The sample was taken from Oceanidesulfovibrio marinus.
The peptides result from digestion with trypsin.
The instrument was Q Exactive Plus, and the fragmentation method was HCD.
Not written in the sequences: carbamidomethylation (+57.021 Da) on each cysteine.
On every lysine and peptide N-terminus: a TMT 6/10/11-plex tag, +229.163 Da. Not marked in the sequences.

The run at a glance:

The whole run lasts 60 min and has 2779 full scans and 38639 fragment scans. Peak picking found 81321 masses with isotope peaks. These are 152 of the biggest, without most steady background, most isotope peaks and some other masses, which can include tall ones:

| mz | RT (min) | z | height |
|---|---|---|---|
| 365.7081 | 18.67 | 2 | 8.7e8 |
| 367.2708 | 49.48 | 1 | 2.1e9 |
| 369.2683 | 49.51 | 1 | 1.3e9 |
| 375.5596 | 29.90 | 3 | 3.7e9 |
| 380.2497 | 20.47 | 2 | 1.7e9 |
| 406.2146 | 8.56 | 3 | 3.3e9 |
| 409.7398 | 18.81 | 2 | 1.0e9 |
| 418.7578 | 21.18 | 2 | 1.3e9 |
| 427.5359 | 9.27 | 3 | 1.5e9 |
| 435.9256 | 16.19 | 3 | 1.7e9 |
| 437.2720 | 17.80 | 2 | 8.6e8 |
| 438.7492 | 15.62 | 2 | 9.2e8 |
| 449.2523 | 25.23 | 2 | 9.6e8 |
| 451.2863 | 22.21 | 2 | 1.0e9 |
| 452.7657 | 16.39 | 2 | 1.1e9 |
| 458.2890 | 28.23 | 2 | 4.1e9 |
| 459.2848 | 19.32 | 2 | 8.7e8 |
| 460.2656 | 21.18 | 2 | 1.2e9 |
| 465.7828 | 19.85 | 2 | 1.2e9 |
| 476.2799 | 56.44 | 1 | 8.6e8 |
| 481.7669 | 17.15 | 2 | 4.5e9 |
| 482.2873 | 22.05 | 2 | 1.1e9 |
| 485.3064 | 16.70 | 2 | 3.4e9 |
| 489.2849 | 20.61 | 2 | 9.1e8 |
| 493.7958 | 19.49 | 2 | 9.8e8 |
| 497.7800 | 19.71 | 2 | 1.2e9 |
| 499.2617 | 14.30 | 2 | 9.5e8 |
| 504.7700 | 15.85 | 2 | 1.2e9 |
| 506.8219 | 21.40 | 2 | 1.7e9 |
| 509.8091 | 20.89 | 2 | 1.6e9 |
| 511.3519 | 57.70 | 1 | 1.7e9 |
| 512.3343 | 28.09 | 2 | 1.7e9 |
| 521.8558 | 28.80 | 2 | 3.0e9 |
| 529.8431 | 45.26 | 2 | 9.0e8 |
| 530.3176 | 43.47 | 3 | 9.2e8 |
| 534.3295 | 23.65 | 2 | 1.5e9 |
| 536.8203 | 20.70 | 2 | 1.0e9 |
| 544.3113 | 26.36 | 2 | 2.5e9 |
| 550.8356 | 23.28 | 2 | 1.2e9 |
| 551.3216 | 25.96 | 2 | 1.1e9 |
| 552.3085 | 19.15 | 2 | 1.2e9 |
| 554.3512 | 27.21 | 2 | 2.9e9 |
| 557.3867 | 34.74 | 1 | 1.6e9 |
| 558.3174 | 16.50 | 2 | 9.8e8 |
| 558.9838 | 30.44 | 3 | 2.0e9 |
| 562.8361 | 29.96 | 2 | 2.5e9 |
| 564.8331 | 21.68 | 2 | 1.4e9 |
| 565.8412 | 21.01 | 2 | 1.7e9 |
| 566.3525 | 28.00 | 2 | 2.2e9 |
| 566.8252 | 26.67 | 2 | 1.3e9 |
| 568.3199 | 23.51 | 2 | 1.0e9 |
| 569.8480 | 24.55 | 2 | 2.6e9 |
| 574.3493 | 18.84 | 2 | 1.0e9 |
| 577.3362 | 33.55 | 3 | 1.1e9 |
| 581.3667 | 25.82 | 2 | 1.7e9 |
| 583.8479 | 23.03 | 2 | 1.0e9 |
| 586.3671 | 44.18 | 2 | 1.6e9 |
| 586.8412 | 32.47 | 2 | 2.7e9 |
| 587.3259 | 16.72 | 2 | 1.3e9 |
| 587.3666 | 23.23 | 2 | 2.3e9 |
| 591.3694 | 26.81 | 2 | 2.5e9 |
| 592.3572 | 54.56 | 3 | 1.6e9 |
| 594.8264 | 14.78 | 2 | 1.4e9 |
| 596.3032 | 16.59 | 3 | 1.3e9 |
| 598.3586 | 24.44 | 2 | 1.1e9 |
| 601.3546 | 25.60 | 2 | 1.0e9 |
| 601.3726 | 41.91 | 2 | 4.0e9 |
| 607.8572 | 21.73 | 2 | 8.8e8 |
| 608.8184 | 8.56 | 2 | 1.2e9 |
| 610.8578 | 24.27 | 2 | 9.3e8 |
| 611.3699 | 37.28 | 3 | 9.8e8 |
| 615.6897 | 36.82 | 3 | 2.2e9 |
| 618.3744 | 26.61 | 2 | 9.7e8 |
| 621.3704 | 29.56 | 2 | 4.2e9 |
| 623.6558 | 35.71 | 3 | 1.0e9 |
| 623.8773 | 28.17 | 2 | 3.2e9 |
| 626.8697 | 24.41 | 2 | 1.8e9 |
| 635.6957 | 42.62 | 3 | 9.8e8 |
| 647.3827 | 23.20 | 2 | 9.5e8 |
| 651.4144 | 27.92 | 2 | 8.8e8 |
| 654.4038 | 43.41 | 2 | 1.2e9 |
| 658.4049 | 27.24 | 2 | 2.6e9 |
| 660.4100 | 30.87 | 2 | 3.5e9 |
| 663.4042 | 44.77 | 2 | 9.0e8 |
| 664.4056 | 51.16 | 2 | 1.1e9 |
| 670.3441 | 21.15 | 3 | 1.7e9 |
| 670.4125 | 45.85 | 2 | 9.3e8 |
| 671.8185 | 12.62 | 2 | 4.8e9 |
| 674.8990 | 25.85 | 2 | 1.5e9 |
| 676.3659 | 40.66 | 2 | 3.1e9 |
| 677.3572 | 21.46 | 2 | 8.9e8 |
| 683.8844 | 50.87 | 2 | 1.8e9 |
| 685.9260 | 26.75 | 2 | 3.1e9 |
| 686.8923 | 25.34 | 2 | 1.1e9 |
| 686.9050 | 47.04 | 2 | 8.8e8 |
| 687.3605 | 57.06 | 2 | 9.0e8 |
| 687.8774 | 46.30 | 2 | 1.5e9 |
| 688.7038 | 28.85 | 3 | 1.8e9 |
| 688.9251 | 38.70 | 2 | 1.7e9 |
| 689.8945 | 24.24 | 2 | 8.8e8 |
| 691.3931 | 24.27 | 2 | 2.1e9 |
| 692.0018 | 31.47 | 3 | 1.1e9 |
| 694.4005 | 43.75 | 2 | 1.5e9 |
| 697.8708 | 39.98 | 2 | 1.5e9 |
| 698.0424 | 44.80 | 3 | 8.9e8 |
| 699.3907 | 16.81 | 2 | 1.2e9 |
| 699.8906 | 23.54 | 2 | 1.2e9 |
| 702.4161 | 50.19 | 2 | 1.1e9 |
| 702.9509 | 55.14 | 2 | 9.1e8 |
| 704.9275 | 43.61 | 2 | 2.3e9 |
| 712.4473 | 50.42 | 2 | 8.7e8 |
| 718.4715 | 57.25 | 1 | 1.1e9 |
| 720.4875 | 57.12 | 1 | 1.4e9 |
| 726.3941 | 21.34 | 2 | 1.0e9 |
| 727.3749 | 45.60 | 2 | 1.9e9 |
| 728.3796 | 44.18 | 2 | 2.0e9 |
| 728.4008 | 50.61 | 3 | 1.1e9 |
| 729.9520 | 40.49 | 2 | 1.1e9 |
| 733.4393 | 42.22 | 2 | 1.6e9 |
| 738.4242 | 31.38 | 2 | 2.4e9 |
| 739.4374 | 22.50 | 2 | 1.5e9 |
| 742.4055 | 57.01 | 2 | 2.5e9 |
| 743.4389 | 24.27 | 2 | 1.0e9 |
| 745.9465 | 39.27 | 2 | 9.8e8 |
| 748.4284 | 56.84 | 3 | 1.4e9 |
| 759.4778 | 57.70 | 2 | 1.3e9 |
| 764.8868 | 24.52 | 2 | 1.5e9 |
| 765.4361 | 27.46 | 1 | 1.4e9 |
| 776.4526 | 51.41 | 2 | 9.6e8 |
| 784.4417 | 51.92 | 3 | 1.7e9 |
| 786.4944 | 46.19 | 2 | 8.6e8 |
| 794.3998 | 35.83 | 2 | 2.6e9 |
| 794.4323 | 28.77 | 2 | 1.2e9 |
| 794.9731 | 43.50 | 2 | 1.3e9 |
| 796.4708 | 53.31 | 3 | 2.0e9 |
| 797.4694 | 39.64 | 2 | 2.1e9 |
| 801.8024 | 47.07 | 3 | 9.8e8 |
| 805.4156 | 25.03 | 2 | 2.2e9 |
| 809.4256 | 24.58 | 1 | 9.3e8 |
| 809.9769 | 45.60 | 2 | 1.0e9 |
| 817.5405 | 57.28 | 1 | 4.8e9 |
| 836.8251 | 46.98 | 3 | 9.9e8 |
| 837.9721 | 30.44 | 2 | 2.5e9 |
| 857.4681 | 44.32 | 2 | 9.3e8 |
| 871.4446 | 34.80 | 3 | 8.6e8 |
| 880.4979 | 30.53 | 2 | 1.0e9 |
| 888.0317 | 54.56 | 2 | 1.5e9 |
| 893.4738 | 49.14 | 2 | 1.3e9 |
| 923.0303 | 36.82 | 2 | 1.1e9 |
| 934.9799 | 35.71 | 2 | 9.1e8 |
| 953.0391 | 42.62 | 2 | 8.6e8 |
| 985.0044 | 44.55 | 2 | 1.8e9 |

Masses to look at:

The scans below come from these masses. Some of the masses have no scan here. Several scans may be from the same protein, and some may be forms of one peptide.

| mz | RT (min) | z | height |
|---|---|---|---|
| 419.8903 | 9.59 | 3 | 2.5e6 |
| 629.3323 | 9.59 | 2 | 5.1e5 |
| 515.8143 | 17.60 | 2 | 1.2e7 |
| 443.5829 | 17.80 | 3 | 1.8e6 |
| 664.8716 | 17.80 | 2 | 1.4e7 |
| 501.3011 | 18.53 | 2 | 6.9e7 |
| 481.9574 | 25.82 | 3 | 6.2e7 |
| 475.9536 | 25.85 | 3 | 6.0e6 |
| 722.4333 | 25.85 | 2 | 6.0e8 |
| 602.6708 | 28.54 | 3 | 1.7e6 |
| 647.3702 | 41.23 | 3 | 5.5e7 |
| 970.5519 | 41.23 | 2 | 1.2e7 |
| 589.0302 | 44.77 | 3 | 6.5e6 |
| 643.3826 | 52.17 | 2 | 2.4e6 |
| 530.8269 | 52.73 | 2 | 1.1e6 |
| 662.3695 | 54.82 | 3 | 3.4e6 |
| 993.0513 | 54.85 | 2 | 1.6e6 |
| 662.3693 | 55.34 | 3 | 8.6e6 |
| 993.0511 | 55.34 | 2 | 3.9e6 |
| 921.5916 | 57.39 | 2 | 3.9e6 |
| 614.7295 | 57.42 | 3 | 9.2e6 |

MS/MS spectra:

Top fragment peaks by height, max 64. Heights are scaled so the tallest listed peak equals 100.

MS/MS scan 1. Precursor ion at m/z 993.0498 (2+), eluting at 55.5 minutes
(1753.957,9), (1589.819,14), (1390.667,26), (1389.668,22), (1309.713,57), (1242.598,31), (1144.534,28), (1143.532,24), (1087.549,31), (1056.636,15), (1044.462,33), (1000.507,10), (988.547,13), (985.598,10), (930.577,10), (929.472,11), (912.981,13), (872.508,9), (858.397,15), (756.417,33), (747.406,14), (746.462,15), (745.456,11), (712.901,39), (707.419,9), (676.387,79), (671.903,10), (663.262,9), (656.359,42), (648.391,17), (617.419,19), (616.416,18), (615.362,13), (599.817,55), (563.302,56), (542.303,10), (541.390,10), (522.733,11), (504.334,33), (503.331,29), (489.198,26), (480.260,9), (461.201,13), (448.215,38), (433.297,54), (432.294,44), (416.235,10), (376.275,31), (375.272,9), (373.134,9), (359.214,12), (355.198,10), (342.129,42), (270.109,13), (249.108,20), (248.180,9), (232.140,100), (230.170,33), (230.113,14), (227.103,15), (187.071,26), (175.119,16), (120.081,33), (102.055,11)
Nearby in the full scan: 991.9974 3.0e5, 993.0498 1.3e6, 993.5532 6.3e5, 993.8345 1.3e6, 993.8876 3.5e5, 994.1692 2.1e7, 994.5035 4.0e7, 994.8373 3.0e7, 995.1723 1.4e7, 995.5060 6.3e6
Peaks accounted for: 175.119: y1 | 232.140: y2 | 448.215: y4 | 929.472: y9 | 1000.507: y10 | 1309.713: y13 | 359.214: b1 | 416.235: b2 | 563.302: b3 | 676.387: b4 | 872.508: b6 | 985.598: b7 | 1056.636: b8 | 1753.957: b15 | 648.391: a4 | 102.055: immonium E | 120.081: immonium F | 230.170: tag ion
Sequence: EGFIPVIAPIGVDTN[Deamidated]GR
Probability correct: 0.99
Protein: Acetylglutamate kinase (argB, A0A6P1ZMI7)

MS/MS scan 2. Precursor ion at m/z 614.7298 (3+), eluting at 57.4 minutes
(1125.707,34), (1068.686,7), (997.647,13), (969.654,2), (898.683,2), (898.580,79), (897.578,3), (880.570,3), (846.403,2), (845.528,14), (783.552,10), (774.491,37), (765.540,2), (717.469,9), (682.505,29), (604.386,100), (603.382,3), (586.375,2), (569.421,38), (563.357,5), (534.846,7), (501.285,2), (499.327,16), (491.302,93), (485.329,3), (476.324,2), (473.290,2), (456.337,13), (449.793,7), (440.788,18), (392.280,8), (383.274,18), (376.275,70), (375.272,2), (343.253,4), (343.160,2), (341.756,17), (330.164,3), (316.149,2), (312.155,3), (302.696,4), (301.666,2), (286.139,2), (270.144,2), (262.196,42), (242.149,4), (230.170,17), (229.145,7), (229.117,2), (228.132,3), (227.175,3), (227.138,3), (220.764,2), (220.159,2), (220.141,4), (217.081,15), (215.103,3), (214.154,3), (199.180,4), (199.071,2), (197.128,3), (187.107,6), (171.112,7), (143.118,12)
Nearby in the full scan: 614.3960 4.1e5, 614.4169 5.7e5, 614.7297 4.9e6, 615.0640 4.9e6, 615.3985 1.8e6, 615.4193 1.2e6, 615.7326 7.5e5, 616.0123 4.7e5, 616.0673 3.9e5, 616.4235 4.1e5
Peaks accounted for: 376.275: y1 | 491.302: y2 | 604.386: y3 | 302.696: y3^2+ | 717.469: y4 | 774.491: y5 | 845.528: y6 | 343.253: b1 | 456.337: b2 | 569.421: b3 | 682.505: b4 | 783.552: b5 | 898.580: b6 | 997.647: b7 | 1068.686: b8 | 1125.707: b9 | 473.290: y2-H2O | 586.375: y3-H2O | 765.540: b5-H2O | 880.570: b6-H2O | 969.654: a7 | 143.118: int. VA-CO | 171.112: int. VA | 187.107: int. DV-CO | 199.071: int. TD-H2O | 199.180: int. IL-CO | 215.103: int. DV | 217.081: int. TD | 227.175: int. IL | 228.132: int. VAG | 229.117: int. LD | 242.149: int. AGI | 286.139: int. DVA | 312.155: int. LTD-H2O | 316.149: int. TDV | 330.164: int. LTD | 343.160: int. DVAG | 230.170: tag ion
Sequence: LILLTDVAGILDK
Probability correct: 0.99
Protein: Acetylglutamate kinase (argB, A0A6P1ZMI7)

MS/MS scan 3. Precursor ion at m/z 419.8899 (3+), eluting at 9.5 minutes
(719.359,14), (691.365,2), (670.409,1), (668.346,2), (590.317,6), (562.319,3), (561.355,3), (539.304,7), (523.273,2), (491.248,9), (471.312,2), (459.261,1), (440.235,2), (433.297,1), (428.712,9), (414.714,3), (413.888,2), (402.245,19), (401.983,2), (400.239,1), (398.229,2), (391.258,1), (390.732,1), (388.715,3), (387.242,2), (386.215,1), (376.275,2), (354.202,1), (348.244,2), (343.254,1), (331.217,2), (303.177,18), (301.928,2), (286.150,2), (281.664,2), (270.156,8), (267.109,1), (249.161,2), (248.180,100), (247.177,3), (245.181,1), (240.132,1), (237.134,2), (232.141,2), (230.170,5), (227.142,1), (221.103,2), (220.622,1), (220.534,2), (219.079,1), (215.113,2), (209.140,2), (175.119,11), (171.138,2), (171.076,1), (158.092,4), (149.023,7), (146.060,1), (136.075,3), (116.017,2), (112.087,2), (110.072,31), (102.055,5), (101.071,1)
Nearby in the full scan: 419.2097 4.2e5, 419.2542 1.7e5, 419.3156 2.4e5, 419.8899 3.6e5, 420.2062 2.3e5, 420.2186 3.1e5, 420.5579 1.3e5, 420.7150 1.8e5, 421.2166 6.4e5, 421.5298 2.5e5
Peaks accounted for: 175.119: y1 | 232.141: y2 | 303.177: y3 | 402.245: y4 | 539.304: y5 | 270.156: y5^2+ | 668.346: y6 | 331.217: b1 | 491.248: b2 | 590.317: b3 | 719.359: b4 | 428.712: b5^2+ | 158.092: y1-NH3 | 215.113: y2-NH3 | 286.150: y3-NH3 | 562.319: a3 | 691.365: a4 | 413.888: precursor-H2O^3+ | 209.140: int. HV-CO | 237.134: int. HV | 267.109: int. EH | 102.055: immonium E | 110.072: immonium H | 112.087: immonium R-NH3 | 230.170: tag ion
Sequence: TCVEHVAGR
Probability correct: 0.99
Protein: 4-hydroxy-tetrahydrodipicolinate synthase (dapA, A0A6P1ZDE2)

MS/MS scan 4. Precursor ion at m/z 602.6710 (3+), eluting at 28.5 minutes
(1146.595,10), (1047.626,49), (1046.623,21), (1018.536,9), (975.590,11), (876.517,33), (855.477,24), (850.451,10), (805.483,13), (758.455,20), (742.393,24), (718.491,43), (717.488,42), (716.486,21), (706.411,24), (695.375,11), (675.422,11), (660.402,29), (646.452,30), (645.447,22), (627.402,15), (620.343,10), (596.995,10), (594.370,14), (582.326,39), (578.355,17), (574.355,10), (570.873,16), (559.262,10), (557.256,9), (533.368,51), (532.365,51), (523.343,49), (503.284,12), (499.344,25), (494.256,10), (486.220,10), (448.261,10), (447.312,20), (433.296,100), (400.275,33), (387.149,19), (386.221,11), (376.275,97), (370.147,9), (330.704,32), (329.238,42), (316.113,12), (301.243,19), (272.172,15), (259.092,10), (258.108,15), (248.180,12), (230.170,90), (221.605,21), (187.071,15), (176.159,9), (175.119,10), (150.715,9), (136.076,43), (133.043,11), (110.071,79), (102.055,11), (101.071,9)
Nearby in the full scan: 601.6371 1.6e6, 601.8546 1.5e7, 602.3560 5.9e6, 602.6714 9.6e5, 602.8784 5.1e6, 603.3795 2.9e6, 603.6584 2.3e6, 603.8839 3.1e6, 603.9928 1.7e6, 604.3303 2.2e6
Peaks accounted for: 376.275: y1 | 523.343: y2 | 660.402: y3 | 330.704: y3^2+ | 742.393: b5 | 855.477: b6 | 1018.536: b7 | 1146.595: b8 | 386.221: y4-NH3^2+ | 400.275: a2 | 596.995: precursor-NH3^3+ | 101.071: immonium Q | 102.055: immonium E | 110.071: immonium H | 136.076: immonium Y | 230.170: tag ion
Sequence: PTQEGLYQHFK
Probability correct: 0.99
Protein: 4-hydroxy-tetrahydrodipicolinate synthase (dapA, A0A6P1ZDE2)

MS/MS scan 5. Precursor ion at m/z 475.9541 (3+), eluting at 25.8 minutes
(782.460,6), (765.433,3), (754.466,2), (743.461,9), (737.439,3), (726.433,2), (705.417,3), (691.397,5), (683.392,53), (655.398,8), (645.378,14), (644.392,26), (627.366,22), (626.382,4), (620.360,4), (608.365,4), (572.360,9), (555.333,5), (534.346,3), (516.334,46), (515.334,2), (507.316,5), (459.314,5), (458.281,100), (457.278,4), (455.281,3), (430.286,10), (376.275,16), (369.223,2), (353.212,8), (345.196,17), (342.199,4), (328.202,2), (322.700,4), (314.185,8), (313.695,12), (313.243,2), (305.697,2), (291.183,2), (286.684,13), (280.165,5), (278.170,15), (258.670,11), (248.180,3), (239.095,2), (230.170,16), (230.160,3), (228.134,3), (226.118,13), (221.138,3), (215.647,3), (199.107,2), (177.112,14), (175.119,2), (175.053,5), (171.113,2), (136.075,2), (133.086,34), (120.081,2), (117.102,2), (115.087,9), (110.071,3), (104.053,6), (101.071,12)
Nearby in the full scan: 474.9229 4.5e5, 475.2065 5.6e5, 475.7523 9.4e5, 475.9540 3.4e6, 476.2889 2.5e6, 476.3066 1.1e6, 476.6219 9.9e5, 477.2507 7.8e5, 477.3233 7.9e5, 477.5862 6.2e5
Peaks accounted for: 376.275: y1 | 459.314: y2 | 230.160: y2^2+ | 516.334: y3 | 258.670: y3^2+ | 644.392: y4 | 322.700: y4^2+ | 743.461: y5 | 345.196: b1 | 458.281: b2 | 555.333: b3 | 683.392: b4 | 782.460: b5 | 626.382: y4-H2O | 627.366: y4-NH3 | 313.695: y4-H2O^2+ | 314.185: y4-NH3^2+ | 726.433: y5-NH3 | 765.433: b5-NH3 | 430.286: a2 | 655.398: a4 | 754.466: a5 | 226.118: int. PQ | 228.134: int. QV | 101.071: immonium Q | 230.170: tag ion
Sequence: DIPQVQGT[Dehydrated]K
Probability correct: 0.90
Protein: 4-hydroxy-tetrahydrodipicolinate synthase (dapA, A0A6P1ZDE2)

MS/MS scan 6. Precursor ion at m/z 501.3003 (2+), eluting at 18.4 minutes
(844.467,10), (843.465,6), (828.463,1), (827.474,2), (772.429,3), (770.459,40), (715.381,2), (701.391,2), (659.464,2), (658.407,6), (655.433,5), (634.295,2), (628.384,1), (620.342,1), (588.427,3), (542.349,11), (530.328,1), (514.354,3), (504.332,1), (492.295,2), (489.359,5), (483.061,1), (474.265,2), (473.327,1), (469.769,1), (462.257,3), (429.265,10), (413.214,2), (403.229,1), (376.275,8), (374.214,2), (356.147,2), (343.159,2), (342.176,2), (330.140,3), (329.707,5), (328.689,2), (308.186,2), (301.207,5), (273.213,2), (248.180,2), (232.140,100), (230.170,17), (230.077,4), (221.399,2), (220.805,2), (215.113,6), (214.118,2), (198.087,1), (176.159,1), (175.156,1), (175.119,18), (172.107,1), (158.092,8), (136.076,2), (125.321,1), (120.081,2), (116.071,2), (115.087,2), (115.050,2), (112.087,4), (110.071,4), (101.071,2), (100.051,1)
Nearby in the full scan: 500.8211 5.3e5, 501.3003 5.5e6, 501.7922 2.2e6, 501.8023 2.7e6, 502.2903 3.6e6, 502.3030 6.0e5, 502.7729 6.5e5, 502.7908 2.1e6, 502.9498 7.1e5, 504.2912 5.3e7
Peaks accounted for: 175.119: y1 | 232.140: y2 | 701.391: y6 | 301.207: b1 | 429.265: b2 | 542.349: b3 | 655.433: b4 | 770.459: b5 | 827.474: b6 | 158.092: y1-NH3 | 215.113: y2-NH3 | 330.140: y3-NH3 | 273.213: a1 | 514.354: a3 | 492.295: precursor-H2O^2+ | 101.071: immonium Q | 112.087: immonium R-NH3 | 230.170: tag ion
Sequence: AQIIDGR
Probability correct: 0.98
Protein: Acetylglutamate kinase (argB, A0A6P1ZMI7)

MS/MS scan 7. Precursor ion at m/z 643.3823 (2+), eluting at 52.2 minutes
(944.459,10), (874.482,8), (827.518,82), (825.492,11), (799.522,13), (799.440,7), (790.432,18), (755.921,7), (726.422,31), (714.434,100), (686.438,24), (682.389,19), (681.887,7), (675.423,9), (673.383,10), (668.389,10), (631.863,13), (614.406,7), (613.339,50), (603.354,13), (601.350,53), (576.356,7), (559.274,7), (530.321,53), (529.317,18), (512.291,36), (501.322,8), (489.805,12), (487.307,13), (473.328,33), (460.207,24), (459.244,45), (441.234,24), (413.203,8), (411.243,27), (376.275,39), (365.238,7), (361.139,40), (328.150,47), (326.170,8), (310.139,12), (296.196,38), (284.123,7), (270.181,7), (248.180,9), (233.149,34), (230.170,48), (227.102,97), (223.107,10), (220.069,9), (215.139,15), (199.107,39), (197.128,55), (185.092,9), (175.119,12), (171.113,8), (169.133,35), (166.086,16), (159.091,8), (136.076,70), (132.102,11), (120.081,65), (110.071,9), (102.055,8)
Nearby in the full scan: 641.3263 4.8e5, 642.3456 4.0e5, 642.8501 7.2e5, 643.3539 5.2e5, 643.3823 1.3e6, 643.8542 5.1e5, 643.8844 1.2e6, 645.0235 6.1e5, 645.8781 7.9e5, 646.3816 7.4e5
Peaks accounted for: 132.102: y1 | 233.149: y2 | 459.244: y4 | 487.307: b3 | 601.350: b4 | 714.434: b5 | 827.518: b6 | 215.139: y2-H2O | 441.234: y4-H2O | 686.438: a5 | 799.522: a6 | 310.139: int. PET-H2O | 328.150: int. PET | 102.055: immonium E | 230.170: tag ion
Sequence: TGVNLLPETL
Probability correct: 0.99
Protein: 4-hydroxy-tetrahydrodipicolinate synthase (dapA, A0A6P1ZDE2)

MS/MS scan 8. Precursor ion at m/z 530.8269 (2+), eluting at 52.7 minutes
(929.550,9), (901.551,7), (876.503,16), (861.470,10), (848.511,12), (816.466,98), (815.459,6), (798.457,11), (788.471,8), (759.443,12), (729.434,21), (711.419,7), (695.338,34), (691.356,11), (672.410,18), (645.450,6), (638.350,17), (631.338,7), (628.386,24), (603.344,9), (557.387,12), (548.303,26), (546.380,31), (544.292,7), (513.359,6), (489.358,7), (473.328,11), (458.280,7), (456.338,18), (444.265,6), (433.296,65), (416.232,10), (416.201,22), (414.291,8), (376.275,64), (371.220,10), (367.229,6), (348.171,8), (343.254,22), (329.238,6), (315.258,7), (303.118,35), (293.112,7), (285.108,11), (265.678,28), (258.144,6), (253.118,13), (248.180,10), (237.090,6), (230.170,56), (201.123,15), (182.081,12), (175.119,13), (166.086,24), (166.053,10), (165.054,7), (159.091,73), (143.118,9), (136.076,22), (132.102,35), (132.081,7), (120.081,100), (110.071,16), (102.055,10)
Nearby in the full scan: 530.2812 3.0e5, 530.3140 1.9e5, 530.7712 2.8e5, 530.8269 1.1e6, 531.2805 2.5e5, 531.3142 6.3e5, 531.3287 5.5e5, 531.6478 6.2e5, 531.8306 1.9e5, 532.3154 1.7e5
Peaks accounted for: 132.102: y1 | 343.254: b1 | 456.338: b2 | 557.387: b3 | 672.410: b4 | 759.443: b5 | 816.466: b6 | 929.550: b7 | 798.457: b6-H2O | 315.258: a1 | 788.471: a6 | 901.551: a7 | 230.170: tag ion
Sequence: ILTDSGII
Probability correct: 0.99
Protein: 4-hydroxy-tetrahydrodipicolinate synthase (dapA, A0A6P1ZDE2)

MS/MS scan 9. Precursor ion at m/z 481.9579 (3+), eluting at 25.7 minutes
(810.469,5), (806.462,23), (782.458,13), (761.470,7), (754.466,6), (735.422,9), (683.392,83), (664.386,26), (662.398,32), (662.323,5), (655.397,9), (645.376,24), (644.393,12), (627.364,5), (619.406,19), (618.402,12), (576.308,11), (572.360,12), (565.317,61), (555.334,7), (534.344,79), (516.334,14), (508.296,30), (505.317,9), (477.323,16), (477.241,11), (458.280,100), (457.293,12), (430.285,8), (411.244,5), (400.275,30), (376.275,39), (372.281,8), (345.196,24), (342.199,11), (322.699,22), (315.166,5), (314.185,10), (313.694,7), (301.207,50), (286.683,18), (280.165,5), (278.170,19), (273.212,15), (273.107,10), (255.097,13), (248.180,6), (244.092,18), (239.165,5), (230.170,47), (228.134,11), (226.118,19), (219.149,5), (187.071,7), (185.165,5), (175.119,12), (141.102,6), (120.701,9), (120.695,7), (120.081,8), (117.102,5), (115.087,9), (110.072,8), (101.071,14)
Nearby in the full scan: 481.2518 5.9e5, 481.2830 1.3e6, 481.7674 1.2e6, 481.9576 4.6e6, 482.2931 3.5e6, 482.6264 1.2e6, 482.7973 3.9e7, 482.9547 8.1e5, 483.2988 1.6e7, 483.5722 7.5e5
Against scan 5, the neutral mass is about 18.01 Da heavier. Recurring here: scan 5's b1, b2, b3, b4, b5 and y1. Shifted by that mass, divided by the ion's charge: scan 5's y2 to 477.323, y2^2+ to 239.165, y3 to 534.344, y4 to 662.398, y5 to 761.470.
Peaks accounted for: 376.275: y1 | 477.323: y2 | 239.165: y2^2+ | 534.344: y3 | 662.398: y4 | 761.470: y5 | 345.196: b1 | 458.280: b2 | 555.334: b3 | 683.392: b4 | 782.458: b5 | 516.334: y3-H2O | 644.393: y4-H2O | 645.376: y4-NH3 | 322.699: y4-H2O^2+ | 430.285: a2 | 655.397: a4 | 754.466: a5 | 226.118: int. PQ | 228.134: int. QV | 101.071: immonium Q | 230.170: tag ion
Sequence: DIPQVQGTK
Probability correct: 0.99
Protein: 4-hydroxy-tetrahydrodipicolinate synthase (dapA, A0A6P1ZDE2)

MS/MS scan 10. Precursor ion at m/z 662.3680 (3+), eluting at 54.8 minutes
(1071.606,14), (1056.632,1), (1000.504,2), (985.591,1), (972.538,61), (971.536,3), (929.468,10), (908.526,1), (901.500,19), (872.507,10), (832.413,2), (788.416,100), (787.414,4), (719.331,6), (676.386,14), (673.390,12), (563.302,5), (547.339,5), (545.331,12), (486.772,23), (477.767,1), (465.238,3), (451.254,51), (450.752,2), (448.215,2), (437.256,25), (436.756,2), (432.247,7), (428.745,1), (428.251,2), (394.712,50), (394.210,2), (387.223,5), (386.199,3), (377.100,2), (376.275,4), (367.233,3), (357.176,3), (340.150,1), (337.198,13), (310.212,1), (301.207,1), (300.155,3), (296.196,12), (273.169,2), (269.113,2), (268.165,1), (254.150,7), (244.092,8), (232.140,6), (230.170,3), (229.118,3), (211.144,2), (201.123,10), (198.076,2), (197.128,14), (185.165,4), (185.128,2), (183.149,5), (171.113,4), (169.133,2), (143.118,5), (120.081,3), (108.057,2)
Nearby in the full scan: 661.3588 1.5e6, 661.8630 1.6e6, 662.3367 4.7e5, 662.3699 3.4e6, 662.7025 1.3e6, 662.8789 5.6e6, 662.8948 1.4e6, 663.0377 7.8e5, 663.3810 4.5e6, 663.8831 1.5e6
Same neutral mass as scan 1, at another charge. The peaks in common include scan 1's b4, b6, b7, b8, y2, y4, y9 and y10.
Peaks accounted for: 232.140: y2 | 448.215: y4 | 719.331: y7 | 832.413: y8 | 929.468: y9 | 465.238: y9^2+ | 1000.504: y10 | 563.302: b3 | 676.386: b4 | 872.507: b6 | 985.591: b7 | 1056.632: b8 | 120.081: immonium F | 230.170: tag ion
Sequence: EGFIPVIAPIGVDTN[Deamidated]GR
Probability correct: 0.85
Protein: Acetylglutamate kinase (argB, A0A6P1ZMI7)

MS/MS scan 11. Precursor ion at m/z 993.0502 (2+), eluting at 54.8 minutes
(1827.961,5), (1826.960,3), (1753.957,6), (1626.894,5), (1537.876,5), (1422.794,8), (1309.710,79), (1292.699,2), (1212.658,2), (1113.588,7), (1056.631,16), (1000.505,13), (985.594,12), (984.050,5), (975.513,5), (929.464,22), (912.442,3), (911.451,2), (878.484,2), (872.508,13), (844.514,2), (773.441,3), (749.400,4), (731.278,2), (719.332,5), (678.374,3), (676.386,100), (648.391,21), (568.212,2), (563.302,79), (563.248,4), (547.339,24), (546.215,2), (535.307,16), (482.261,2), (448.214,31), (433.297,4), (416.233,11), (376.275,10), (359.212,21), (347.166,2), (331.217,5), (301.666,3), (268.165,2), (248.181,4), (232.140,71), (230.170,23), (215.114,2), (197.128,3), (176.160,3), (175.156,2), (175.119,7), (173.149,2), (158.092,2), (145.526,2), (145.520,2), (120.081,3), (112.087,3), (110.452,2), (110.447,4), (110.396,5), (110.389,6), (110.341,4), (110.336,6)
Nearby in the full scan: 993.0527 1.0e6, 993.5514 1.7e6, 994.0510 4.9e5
Same precursor as scan 1. The peaks in common include scan 1's b8, b15, y1, y2, y4, y9, y10 and y13.
Peaks accounted for: 175.119: y1 | 232.140: y2 | 347.166: y3 | 448.214: y4 | 719.332: y7 | 929.464: y9 | 1000.505: y10 | 1113.588: y11 | 1212.658: y12 | 1309.710: y13 | 1422.794: y14 | 1626.894: y16 | 359.212: b1 | 416.233: b2 | 563.302: b3 | 676.386: b4 | 773.441: b5 | 872.508: b6 | 985.594: b7 | 1056.631: b8 | 1537.876: b13 | 1753.957: b15 | 158.092: y1-NH3 | 215.114: y2-NH3 | 546.215: y5-NH3 | 911.451: y9-H2O | 912.442: y9-NH3 | 331.217: a1 | 535.307: a3 | 648.391: a4 | 844.514: a6 | 984.050: precursor-H2O^2+ | 197.128: int. PV | 268.165: int. PIG | 482.261: int. PIGVD | 112.087: immonium R-NH3 | 120.081: immonium F | 230.170: tag ion
Sequence: EGFIPVIAPIGVDTN[Deamidated]GR
Probability correct: 0.99
Protein: Acetylglutamate kinase (argB, A0A6P1ZMI7)

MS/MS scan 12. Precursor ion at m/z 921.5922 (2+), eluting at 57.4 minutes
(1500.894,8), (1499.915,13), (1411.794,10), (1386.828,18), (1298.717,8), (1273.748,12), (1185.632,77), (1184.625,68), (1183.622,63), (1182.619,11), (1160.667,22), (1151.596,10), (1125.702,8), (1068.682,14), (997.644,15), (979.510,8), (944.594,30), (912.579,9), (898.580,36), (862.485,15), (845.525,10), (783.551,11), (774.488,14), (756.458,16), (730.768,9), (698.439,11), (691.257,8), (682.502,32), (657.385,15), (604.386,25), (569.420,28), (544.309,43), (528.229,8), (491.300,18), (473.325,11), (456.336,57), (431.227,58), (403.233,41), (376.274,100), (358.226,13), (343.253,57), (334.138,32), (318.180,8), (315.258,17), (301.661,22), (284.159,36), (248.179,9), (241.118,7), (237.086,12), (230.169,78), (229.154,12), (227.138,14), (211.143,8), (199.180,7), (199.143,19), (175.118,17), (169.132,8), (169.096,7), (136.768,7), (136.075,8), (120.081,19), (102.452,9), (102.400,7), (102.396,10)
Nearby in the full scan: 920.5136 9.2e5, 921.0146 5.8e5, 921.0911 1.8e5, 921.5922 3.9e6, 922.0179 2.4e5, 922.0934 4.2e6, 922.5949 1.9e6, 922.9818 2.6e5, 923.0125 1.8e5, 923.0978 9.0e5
Same neutral mass as scan 2, at another charge and at about the same time. Recurring here: scan 2's b7, b8, b9, y1, y2, y3, y5 and y6.
Peaks accounted for: 376.274: y1 | 491.300: y2 | 604.386: y3 | 774.488: y5 | 845.525: y6 | 944.594: y7 | 1160.667: y9 | 1273.748: y10 | 1386.828: y11 | 1499.915: y12 | 343.253: b1 | 456.336: b2 | 569.420: b3 | 682.502: b4 | 783.551: b5 | 898.580: b6 | 997.644: b7 | 1068.682: b8 | 1125.702: b9 | 315.258: a1 | 912.579: precursor-H2O^2+ | 230.169: tag ion
Sequence: LILLTDVAGILDK
Probability correct: 0.99
Protein: Acetylglutamate kinase (argB, A0A6P1ZMI7)

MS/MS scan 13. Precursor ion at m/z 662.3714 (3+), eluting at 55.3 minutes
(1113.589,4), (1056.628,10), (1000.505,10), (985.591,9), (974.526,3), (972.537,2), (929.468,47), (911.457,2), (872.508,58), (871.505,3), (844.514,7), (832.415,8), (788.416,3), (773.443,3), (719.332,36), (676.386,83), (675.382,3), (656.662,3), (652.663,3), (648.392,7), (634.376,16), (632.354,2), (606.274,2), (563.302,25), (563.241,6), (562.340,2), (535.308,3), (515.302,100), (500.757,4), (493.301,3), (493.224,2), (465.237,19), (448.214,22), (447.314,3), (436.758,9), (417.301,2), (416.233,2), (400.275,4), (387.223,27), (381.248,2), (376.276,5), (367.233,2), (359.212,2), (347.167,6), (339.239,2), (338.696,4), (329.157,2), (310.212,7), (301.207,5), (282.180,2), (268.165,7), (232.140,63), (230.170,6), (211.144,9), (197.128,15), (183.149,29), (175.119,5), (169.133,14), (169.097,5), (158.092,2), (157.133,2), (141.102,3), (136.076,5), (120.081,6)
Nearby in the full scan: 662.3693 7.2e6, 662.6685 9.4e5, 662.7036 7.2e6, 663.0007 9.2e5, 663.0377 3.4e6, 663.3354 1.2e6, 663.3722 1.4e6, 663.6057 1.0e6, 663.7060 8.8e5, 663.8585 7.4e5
The same neutral mass as scan 11, in a different charge state. Recurring here: that scan's y1, y2, y3, y4, y7, y9, y10 and y11.
Peaks accounted for: 175.119: y1 | 232.140: y2 | 347.167: y3 | 448.214: y4 | 563.241: y5 | 719.332: y7 | 832.415: y8 | 929.468: y9 | 465.237: y9^2+ | 1000.505: y10 | 500.757: y10^2+ | 1113.589: y11 | 359.212: b1 | 416.233: b2 | 563.302: b3 | 676.386: b4 | 773.443: b5 | 872.508: b6 | 985.591: b7 | 1056.628: b8 | 158.092: y1-NH3 | 329.157: y3-H2O | 911.457: y9-H2O | 535.308: a3 | 648.392: a4 | 844.514: a6 | 141.102: int. AP-CO | 169.097: int. AP | 169.133: int. PV-CO | 183.149: int. IP-CO | 197.128: int. PV | 211.144: int. IP | 268.165: int. PIG | 282.180: int. IAP | 310.212: int. IPV | 367.233: int. PIGV | 381.248: int. PVIA | 120.081: immonium F | 230.170: tag ion
Sequence: EGFIPVIAPIGVDTN[Deamidated]GR
Probability correct: 0.99
Protein: Acetylglutamate kinase (argB, A0A6P1ZMI7)

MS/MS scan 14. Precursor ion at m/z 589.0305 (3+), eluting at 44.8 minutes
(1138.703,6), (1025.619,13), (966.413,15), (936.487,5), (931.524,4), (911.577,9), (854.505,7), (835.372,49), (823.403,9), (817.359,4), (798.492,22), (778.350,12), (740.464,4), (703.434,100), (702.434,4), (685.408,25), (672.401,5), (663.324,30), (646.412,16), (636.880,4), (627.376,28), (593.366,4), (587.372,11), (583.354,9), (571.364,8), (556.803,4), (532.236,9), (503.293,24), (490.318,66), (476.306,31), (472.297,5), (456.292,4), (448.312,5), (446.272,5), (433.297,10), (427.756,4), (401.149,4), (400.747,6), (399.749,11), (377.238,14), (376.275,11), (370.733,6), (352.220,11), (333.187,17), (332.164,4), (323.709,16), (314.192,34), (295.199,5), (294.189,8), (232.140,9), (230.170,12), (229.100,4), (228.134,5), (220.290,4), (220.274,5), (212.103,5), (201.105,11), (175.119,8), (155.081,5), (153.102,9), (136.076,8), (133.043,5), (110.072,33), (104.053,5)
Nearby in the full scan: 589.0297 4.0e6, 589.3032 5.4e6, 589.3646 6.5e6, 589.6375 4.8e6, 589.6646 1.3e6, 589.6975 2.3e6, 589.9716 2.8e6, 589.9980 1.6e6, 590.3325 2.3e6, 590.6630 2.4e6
Peaks accounted for: 376.275: y1 | 433.297: y2 | 490.318: y3 | 627.376: y4 | 314.192: y4^2+ | 740.464: y5 | 370.733: y5^2+ | 854.505: y6 | 427.756: y6^2+ | 472.297: b2 | 571.364: b3 | 685.408: b4 | 798.492: b5 | 911.577: b6 | 1025.619: b7 | 1138.703: b8 | 583.354: precursor-NH3^3+ | 110.072: immonium H | 230.170: tag ion
Sequence: EIVNLLNLHGGK
Probability correct: 0.99
Protein: Acetylglutamate kinase (argB, A0A6P1ZMI7)
Looks chimeric with: FVIGGPMGDCGLTGR, charge 3, m/z 589.30; its peaks: 175.119: y1 | 232.140: y2 | 333.187: y3 | 446.272: y4 | 476.306: b2 | 503.293: y5 | 646.412: b4 | 663.324: y6 | 703.434: b5 | 778.350: y7 | 835.372: y8 | 931.524: b7 | 966.413: y9

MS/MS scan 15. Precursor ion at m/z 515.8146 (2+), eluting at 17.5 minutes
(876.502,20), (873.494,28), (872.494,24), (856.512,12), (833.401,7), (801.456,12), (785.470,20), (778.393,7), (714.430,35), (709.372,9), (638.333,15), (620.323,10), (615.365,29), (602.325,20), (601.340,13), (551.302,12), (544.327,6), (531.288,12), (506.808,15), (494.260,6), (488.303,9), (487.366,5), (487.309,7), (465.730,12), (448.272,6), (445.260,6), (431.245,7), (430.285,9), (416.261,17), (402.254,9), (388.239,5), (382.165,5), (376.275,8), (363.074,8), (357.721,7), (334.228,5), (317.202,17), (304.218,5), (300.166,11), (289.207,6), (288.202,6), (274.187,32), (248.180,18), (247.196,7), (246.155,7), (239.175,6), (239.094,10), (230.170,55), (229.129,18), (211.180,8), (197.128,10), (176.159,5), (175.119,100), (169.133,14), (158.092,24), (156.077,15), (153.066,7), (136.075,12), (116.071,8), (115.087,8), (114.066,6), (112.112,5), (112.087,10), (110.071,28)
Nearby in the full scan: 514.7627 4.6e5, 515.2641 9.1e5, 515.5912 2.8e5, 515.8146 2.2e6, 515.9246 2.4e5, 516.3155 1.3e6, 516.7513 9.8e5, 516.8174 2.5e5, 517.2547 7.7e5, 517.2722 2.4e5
Peaks accounted for: 175.119: y1 | 246.155: y2 | 416.261: y4 | 601.340: y7 | 317.202: b1 | 430.285: b2 | 487.309: b3 | 544.327: b4 | 615.365: b5 | 714.430: b6 | 785.470: b7 | 856.512: b8 | 158.092: y1-NH3 | 229.129: y2-NH3 | 300.166: y3-NH3 | 289.207: a1 | 506.808: precursor-H2O^2+ | 112.087: immonium R-NH3 | 230.170: tag ion
Sequence: SLGGAVAAR
Probability correct: 0.99
Protein: Alpha/beta hydrolase (DQK91_06965, A0A6P1ZJ35)

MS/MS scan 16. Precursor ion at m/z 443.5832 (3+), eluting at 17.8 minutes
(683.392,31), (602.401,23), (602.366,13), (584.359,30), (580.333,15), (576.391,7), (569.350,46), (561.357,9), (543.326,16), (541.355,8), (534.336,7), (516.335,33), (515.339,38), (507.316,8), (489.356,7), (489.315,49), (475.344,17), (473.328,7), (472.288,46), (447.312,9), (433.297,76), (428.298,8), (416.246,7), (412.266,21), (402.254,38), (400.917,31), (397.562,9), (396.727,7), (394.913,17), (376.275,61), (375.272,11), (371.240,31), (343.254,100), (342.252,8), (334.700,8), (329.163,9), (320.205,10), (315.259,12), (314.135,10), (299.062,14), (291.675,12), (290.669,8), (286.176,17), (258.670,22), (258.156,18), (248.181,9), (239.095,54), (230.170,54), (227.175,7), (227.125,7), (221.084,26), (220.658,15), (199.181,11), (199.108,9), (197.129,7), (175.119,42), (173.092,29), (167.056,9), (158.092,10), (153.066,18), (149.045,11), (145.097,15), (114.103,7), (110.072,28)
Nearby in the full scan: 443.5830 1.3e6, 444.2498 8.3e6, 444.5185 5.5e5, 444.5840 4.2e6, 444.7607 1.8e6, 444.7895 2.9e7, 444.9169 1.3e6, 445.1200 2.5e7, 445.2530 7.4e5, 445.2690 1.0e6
Peaks accounted for: 376.275: y1 | 433.297: y2 | 580.333: y3 | 290.669: y3^2+ | 402.254: b2 | 515.339: b3 | 602.366: b4 | 516.335: y3-CH4SO | 258.670: y3-CH4SO^2+ | 584.359: b4-H2O | 230.170: tag ion
Sequence: TALSM[Oxidation]M[Oxidation]GK
Probability correct: 0.99
Protein: 4-hydroxy-tetrahydrodipicolinate synthase (dapA, A0A6P1ZDE2)

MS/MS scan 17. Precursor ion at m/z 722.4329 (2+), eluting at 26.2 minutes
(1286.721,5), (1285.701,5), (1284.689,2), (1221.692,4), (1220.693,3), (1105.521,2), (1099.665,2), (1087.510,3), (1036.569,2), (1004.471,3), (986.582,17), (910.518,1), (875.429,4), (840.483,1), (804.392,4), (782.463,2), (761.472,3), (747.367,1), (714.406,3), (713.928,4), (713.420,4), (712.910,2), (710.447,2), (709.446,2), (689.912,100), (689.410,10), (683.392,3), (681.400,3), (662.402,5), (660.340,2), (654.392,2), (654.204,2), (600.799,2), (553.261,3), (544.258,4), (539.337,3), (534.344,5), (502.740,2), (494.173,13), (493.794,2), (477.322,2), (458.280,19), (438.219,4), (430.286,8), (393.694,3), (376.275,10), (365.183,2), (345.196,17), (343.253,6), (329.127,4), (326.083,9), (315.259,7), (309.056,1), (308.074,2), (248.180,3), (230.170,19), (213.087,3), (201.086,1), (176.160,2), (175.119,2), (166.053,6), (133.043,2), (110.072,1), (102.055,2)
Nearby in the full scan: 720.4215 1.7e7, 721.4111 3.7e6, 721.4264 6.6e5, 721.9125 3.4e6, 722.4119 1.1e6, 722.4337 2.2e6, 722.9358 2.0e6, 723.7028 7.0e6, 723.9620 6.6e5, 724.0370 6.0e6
Same neutral mass as scan 9, in a different charge state. Recurring here: that scan's b2, b4, b5, y1, y2, y3, y4 and y5.
Peaks accounted for: 376.275: y1 | 477.322: y2 | 534.344: y3 | 662.402: y4 | 761.472: y5 | 986.582: y7 | 493.794: y7^2+ | 1099.665: y8 | 345.196: b1 | 458.280: b2 | 683.392: b4 | 782.463: b5 | 910.518: b6 | 430.286: a2 | 713.420: precursor-H2O^2+ | 230.170: tag ion | 713.928: precursor-H2O^2+ isotope
Sequence: DIPQVQGTK
Probability correct: 0.99
Protein: 4-hydroxy-tetrahydrodipicolinate synthase (dapA, A0A6P1ZDE2)

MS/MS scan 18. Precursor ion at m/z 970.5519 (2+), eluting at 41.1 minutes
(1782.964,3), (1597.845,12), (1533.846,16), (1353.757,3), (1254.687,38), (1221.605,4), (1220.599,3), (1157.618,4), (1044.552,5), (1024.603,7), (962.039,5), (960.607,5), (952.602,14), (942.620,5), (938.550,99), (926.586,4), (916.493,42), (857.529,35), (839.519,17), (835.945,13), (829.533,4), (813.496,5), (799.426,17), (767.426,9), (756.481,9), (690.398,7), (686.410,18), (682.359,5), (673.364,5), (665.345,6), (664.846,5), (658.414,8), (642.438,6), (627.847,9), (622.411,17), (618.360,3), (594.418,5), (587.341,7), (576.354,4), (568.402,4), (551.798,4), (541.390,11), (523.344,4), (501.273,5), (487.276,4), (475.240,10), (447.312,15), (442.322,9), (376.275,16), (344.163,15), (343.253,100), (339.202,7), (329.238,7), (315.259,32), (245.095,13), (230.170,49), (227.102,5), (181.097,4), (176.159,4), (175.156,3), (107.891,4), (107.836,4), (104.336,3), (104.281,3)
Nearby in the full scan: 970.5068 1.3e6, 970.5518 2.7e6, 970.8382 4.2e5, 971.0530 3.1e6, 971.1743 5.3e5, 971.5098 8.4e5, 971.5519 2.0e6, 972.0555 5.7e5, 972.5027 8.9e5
Peaks accounted for: 376.275: y1 | 447.312: y2 | 576.354: y3 | 690.398: y4 | 916.493: y6 | 1044.552: y7 | 1254.687: y9 | 627.847: y9^2+ | 1353.757: y10 | 1597.845: y12 | 799.426: y12^2+ | 343.253: b1 | 587.341: b3 | 686.410: b4 | 1024.603: b7 | 673.364: y4-NH3 | 1533.846: y12-CH4SO | 767.426: y12-CH4SO^2+ | 523.344: b3-CH4SO | 622.411: b4-CH4SO | 960.607: b7-CH4SO | 315.259: a1 | 658.414: a4 | 938.550: precursor-CH4SO^2+ | 962.039: precursor-NH3^2+ | 227.102: int. PE | 245.095: int. PM[Oxidation] | 339.202: int. PLQ | 344.163: int. PM[Oxidation]V | 682.359: int. PM[Oxidation]VPLQ | 230.170: tag ion
Sequence: LPM[Oxidation]VPLQPENEAK
Probability correct: 0.99
Protein: 4-hydroxy-tetrahydrodipicolinate synthase (dapA, A0A6P1ZDE2)

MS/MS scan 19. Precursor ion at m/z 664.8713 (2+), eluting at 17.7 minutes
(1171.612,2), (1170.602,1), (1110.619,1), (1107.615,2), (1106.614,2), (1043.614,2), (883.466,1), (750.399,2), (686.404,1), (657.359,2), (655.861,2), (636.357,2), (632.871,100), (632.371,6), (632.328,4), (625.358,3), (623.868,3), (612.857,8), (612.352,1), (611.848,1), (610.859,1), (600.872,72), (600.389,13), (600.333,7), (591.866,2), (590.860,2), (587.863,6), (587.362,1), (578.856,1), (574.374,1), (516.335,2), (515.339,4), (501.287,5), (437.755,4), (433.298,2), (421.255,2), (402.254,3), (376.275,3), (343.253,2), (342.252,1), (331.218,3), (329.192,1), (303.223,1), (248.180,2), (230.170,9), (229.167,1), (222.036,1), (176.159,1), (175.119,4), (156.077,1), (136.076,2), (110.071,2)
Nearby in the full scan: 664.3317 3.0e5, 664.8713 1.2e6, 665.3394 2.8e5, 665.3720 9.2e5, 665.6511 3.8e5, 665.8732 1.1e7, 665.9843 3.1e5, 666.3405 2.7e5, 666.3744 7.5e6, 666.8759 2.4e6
The same neutral mass as scan 16, at another charge and at about the same time. The peaks in common include that scan's b2, b3, y1 and y2.
Peaks accounted for: 376.275: y1 | 433.298: y2 | 331.218: b1 | 402.254: b2 | 515.339: b3 | 516.335: y3-CH4SO | 750.399: y5-CH4SO | 303.223: a1 | 632.871: precursor-CH4SO^2+ | 655.861: precursor-H2O^2+ | 230.170: tag ion
Sequence: TALSM[Oxidation]M[Oxidation]GK
Probability correct: 0.90
Protein: 4-hydroxy-tetrahydrodipicolinate synthase (dapA, A0A6P1ZDE2)

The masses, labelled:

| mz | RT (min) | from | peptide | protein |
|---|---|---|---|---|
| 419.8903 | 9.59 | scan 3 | TCVEHVAGR | dapA |
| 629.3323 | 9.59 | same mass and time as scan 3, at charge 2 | TCVEHVAGR | dapA |
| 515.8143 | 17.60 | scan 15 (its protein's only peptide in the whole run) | SLGGAVAAR | Alpha/beta hydrolase (A0A6P1ZJ35) (rests on one peptide) |
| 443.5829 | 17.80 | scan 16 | TALSM[Oxidation]M[Oxidation]GK | dapA |
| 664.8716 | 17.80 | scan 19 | TALSM[Oxidation]M[Oxidation]GK | dapA |
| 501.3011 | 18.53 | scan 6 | AQIIDGR | argB |
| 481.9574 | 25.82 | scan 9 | DIPQVQGTK | dapA |
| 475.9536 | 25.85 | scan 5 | DIPQVQGT[Dehydrated]K | dapA |
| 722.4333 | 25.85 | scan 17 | DIPQVQGTK | dapA |
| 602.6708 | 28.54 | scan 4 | PTQEGLYQHFK | dapA |
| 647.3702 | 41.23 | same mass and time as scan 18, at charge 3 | LPM[Oxidation]VPLQPENEAK | dapA |
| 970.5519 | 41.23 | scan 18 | LPM[Oxidation]VPLQPENEAK | dapA |
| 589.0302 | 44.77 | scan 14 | EIVNLLNLHGGK | argB |
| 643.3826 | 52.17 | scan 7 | TGVNLLPETL | dapA |
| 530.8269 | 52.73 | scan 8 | ILTDSGII | dapA |
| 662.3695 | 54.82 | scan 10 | EGFIPVIAPIGVDTN[Deamidated]GR | argB |
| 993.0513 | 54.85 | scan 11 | EGFIPVIAPIGVDTN[Deamidated]GR | argB |
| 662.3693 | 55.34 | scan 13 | EGFIPVIAPIGVDTN[Deamidated]GR | argB |
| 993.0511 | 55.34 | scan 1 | EGFIPVIAPIGVDTN[Deamidated]GR | argB |
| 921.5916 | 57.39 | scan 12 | LILLTDVAGILDK | argB |
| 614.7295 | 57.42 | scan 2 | LILLTDVAGILDK | argB |

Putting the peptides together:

- Scans 1, 2, 6, 10, 11, 12, 13 and 14: 4 peptides of Acetylglutamate kinase (argB, A0A6P1ZMI7). These scans cover residues 110-121, 174-190, 212-224 and 268-274 of its 297 residues.
- Scans 3, 4, 5, 7, 8, 9, 16, 17, 18 and 19: 7 peptides of 4-hydroxy-tetrahydrodipicolinate synthase (dapA, A0A6P1ZDE2). These scans cover residues 62-70, 110-120, 139-148, 154-162, 255-262, 269-281 and 285-292 of its 292 residues.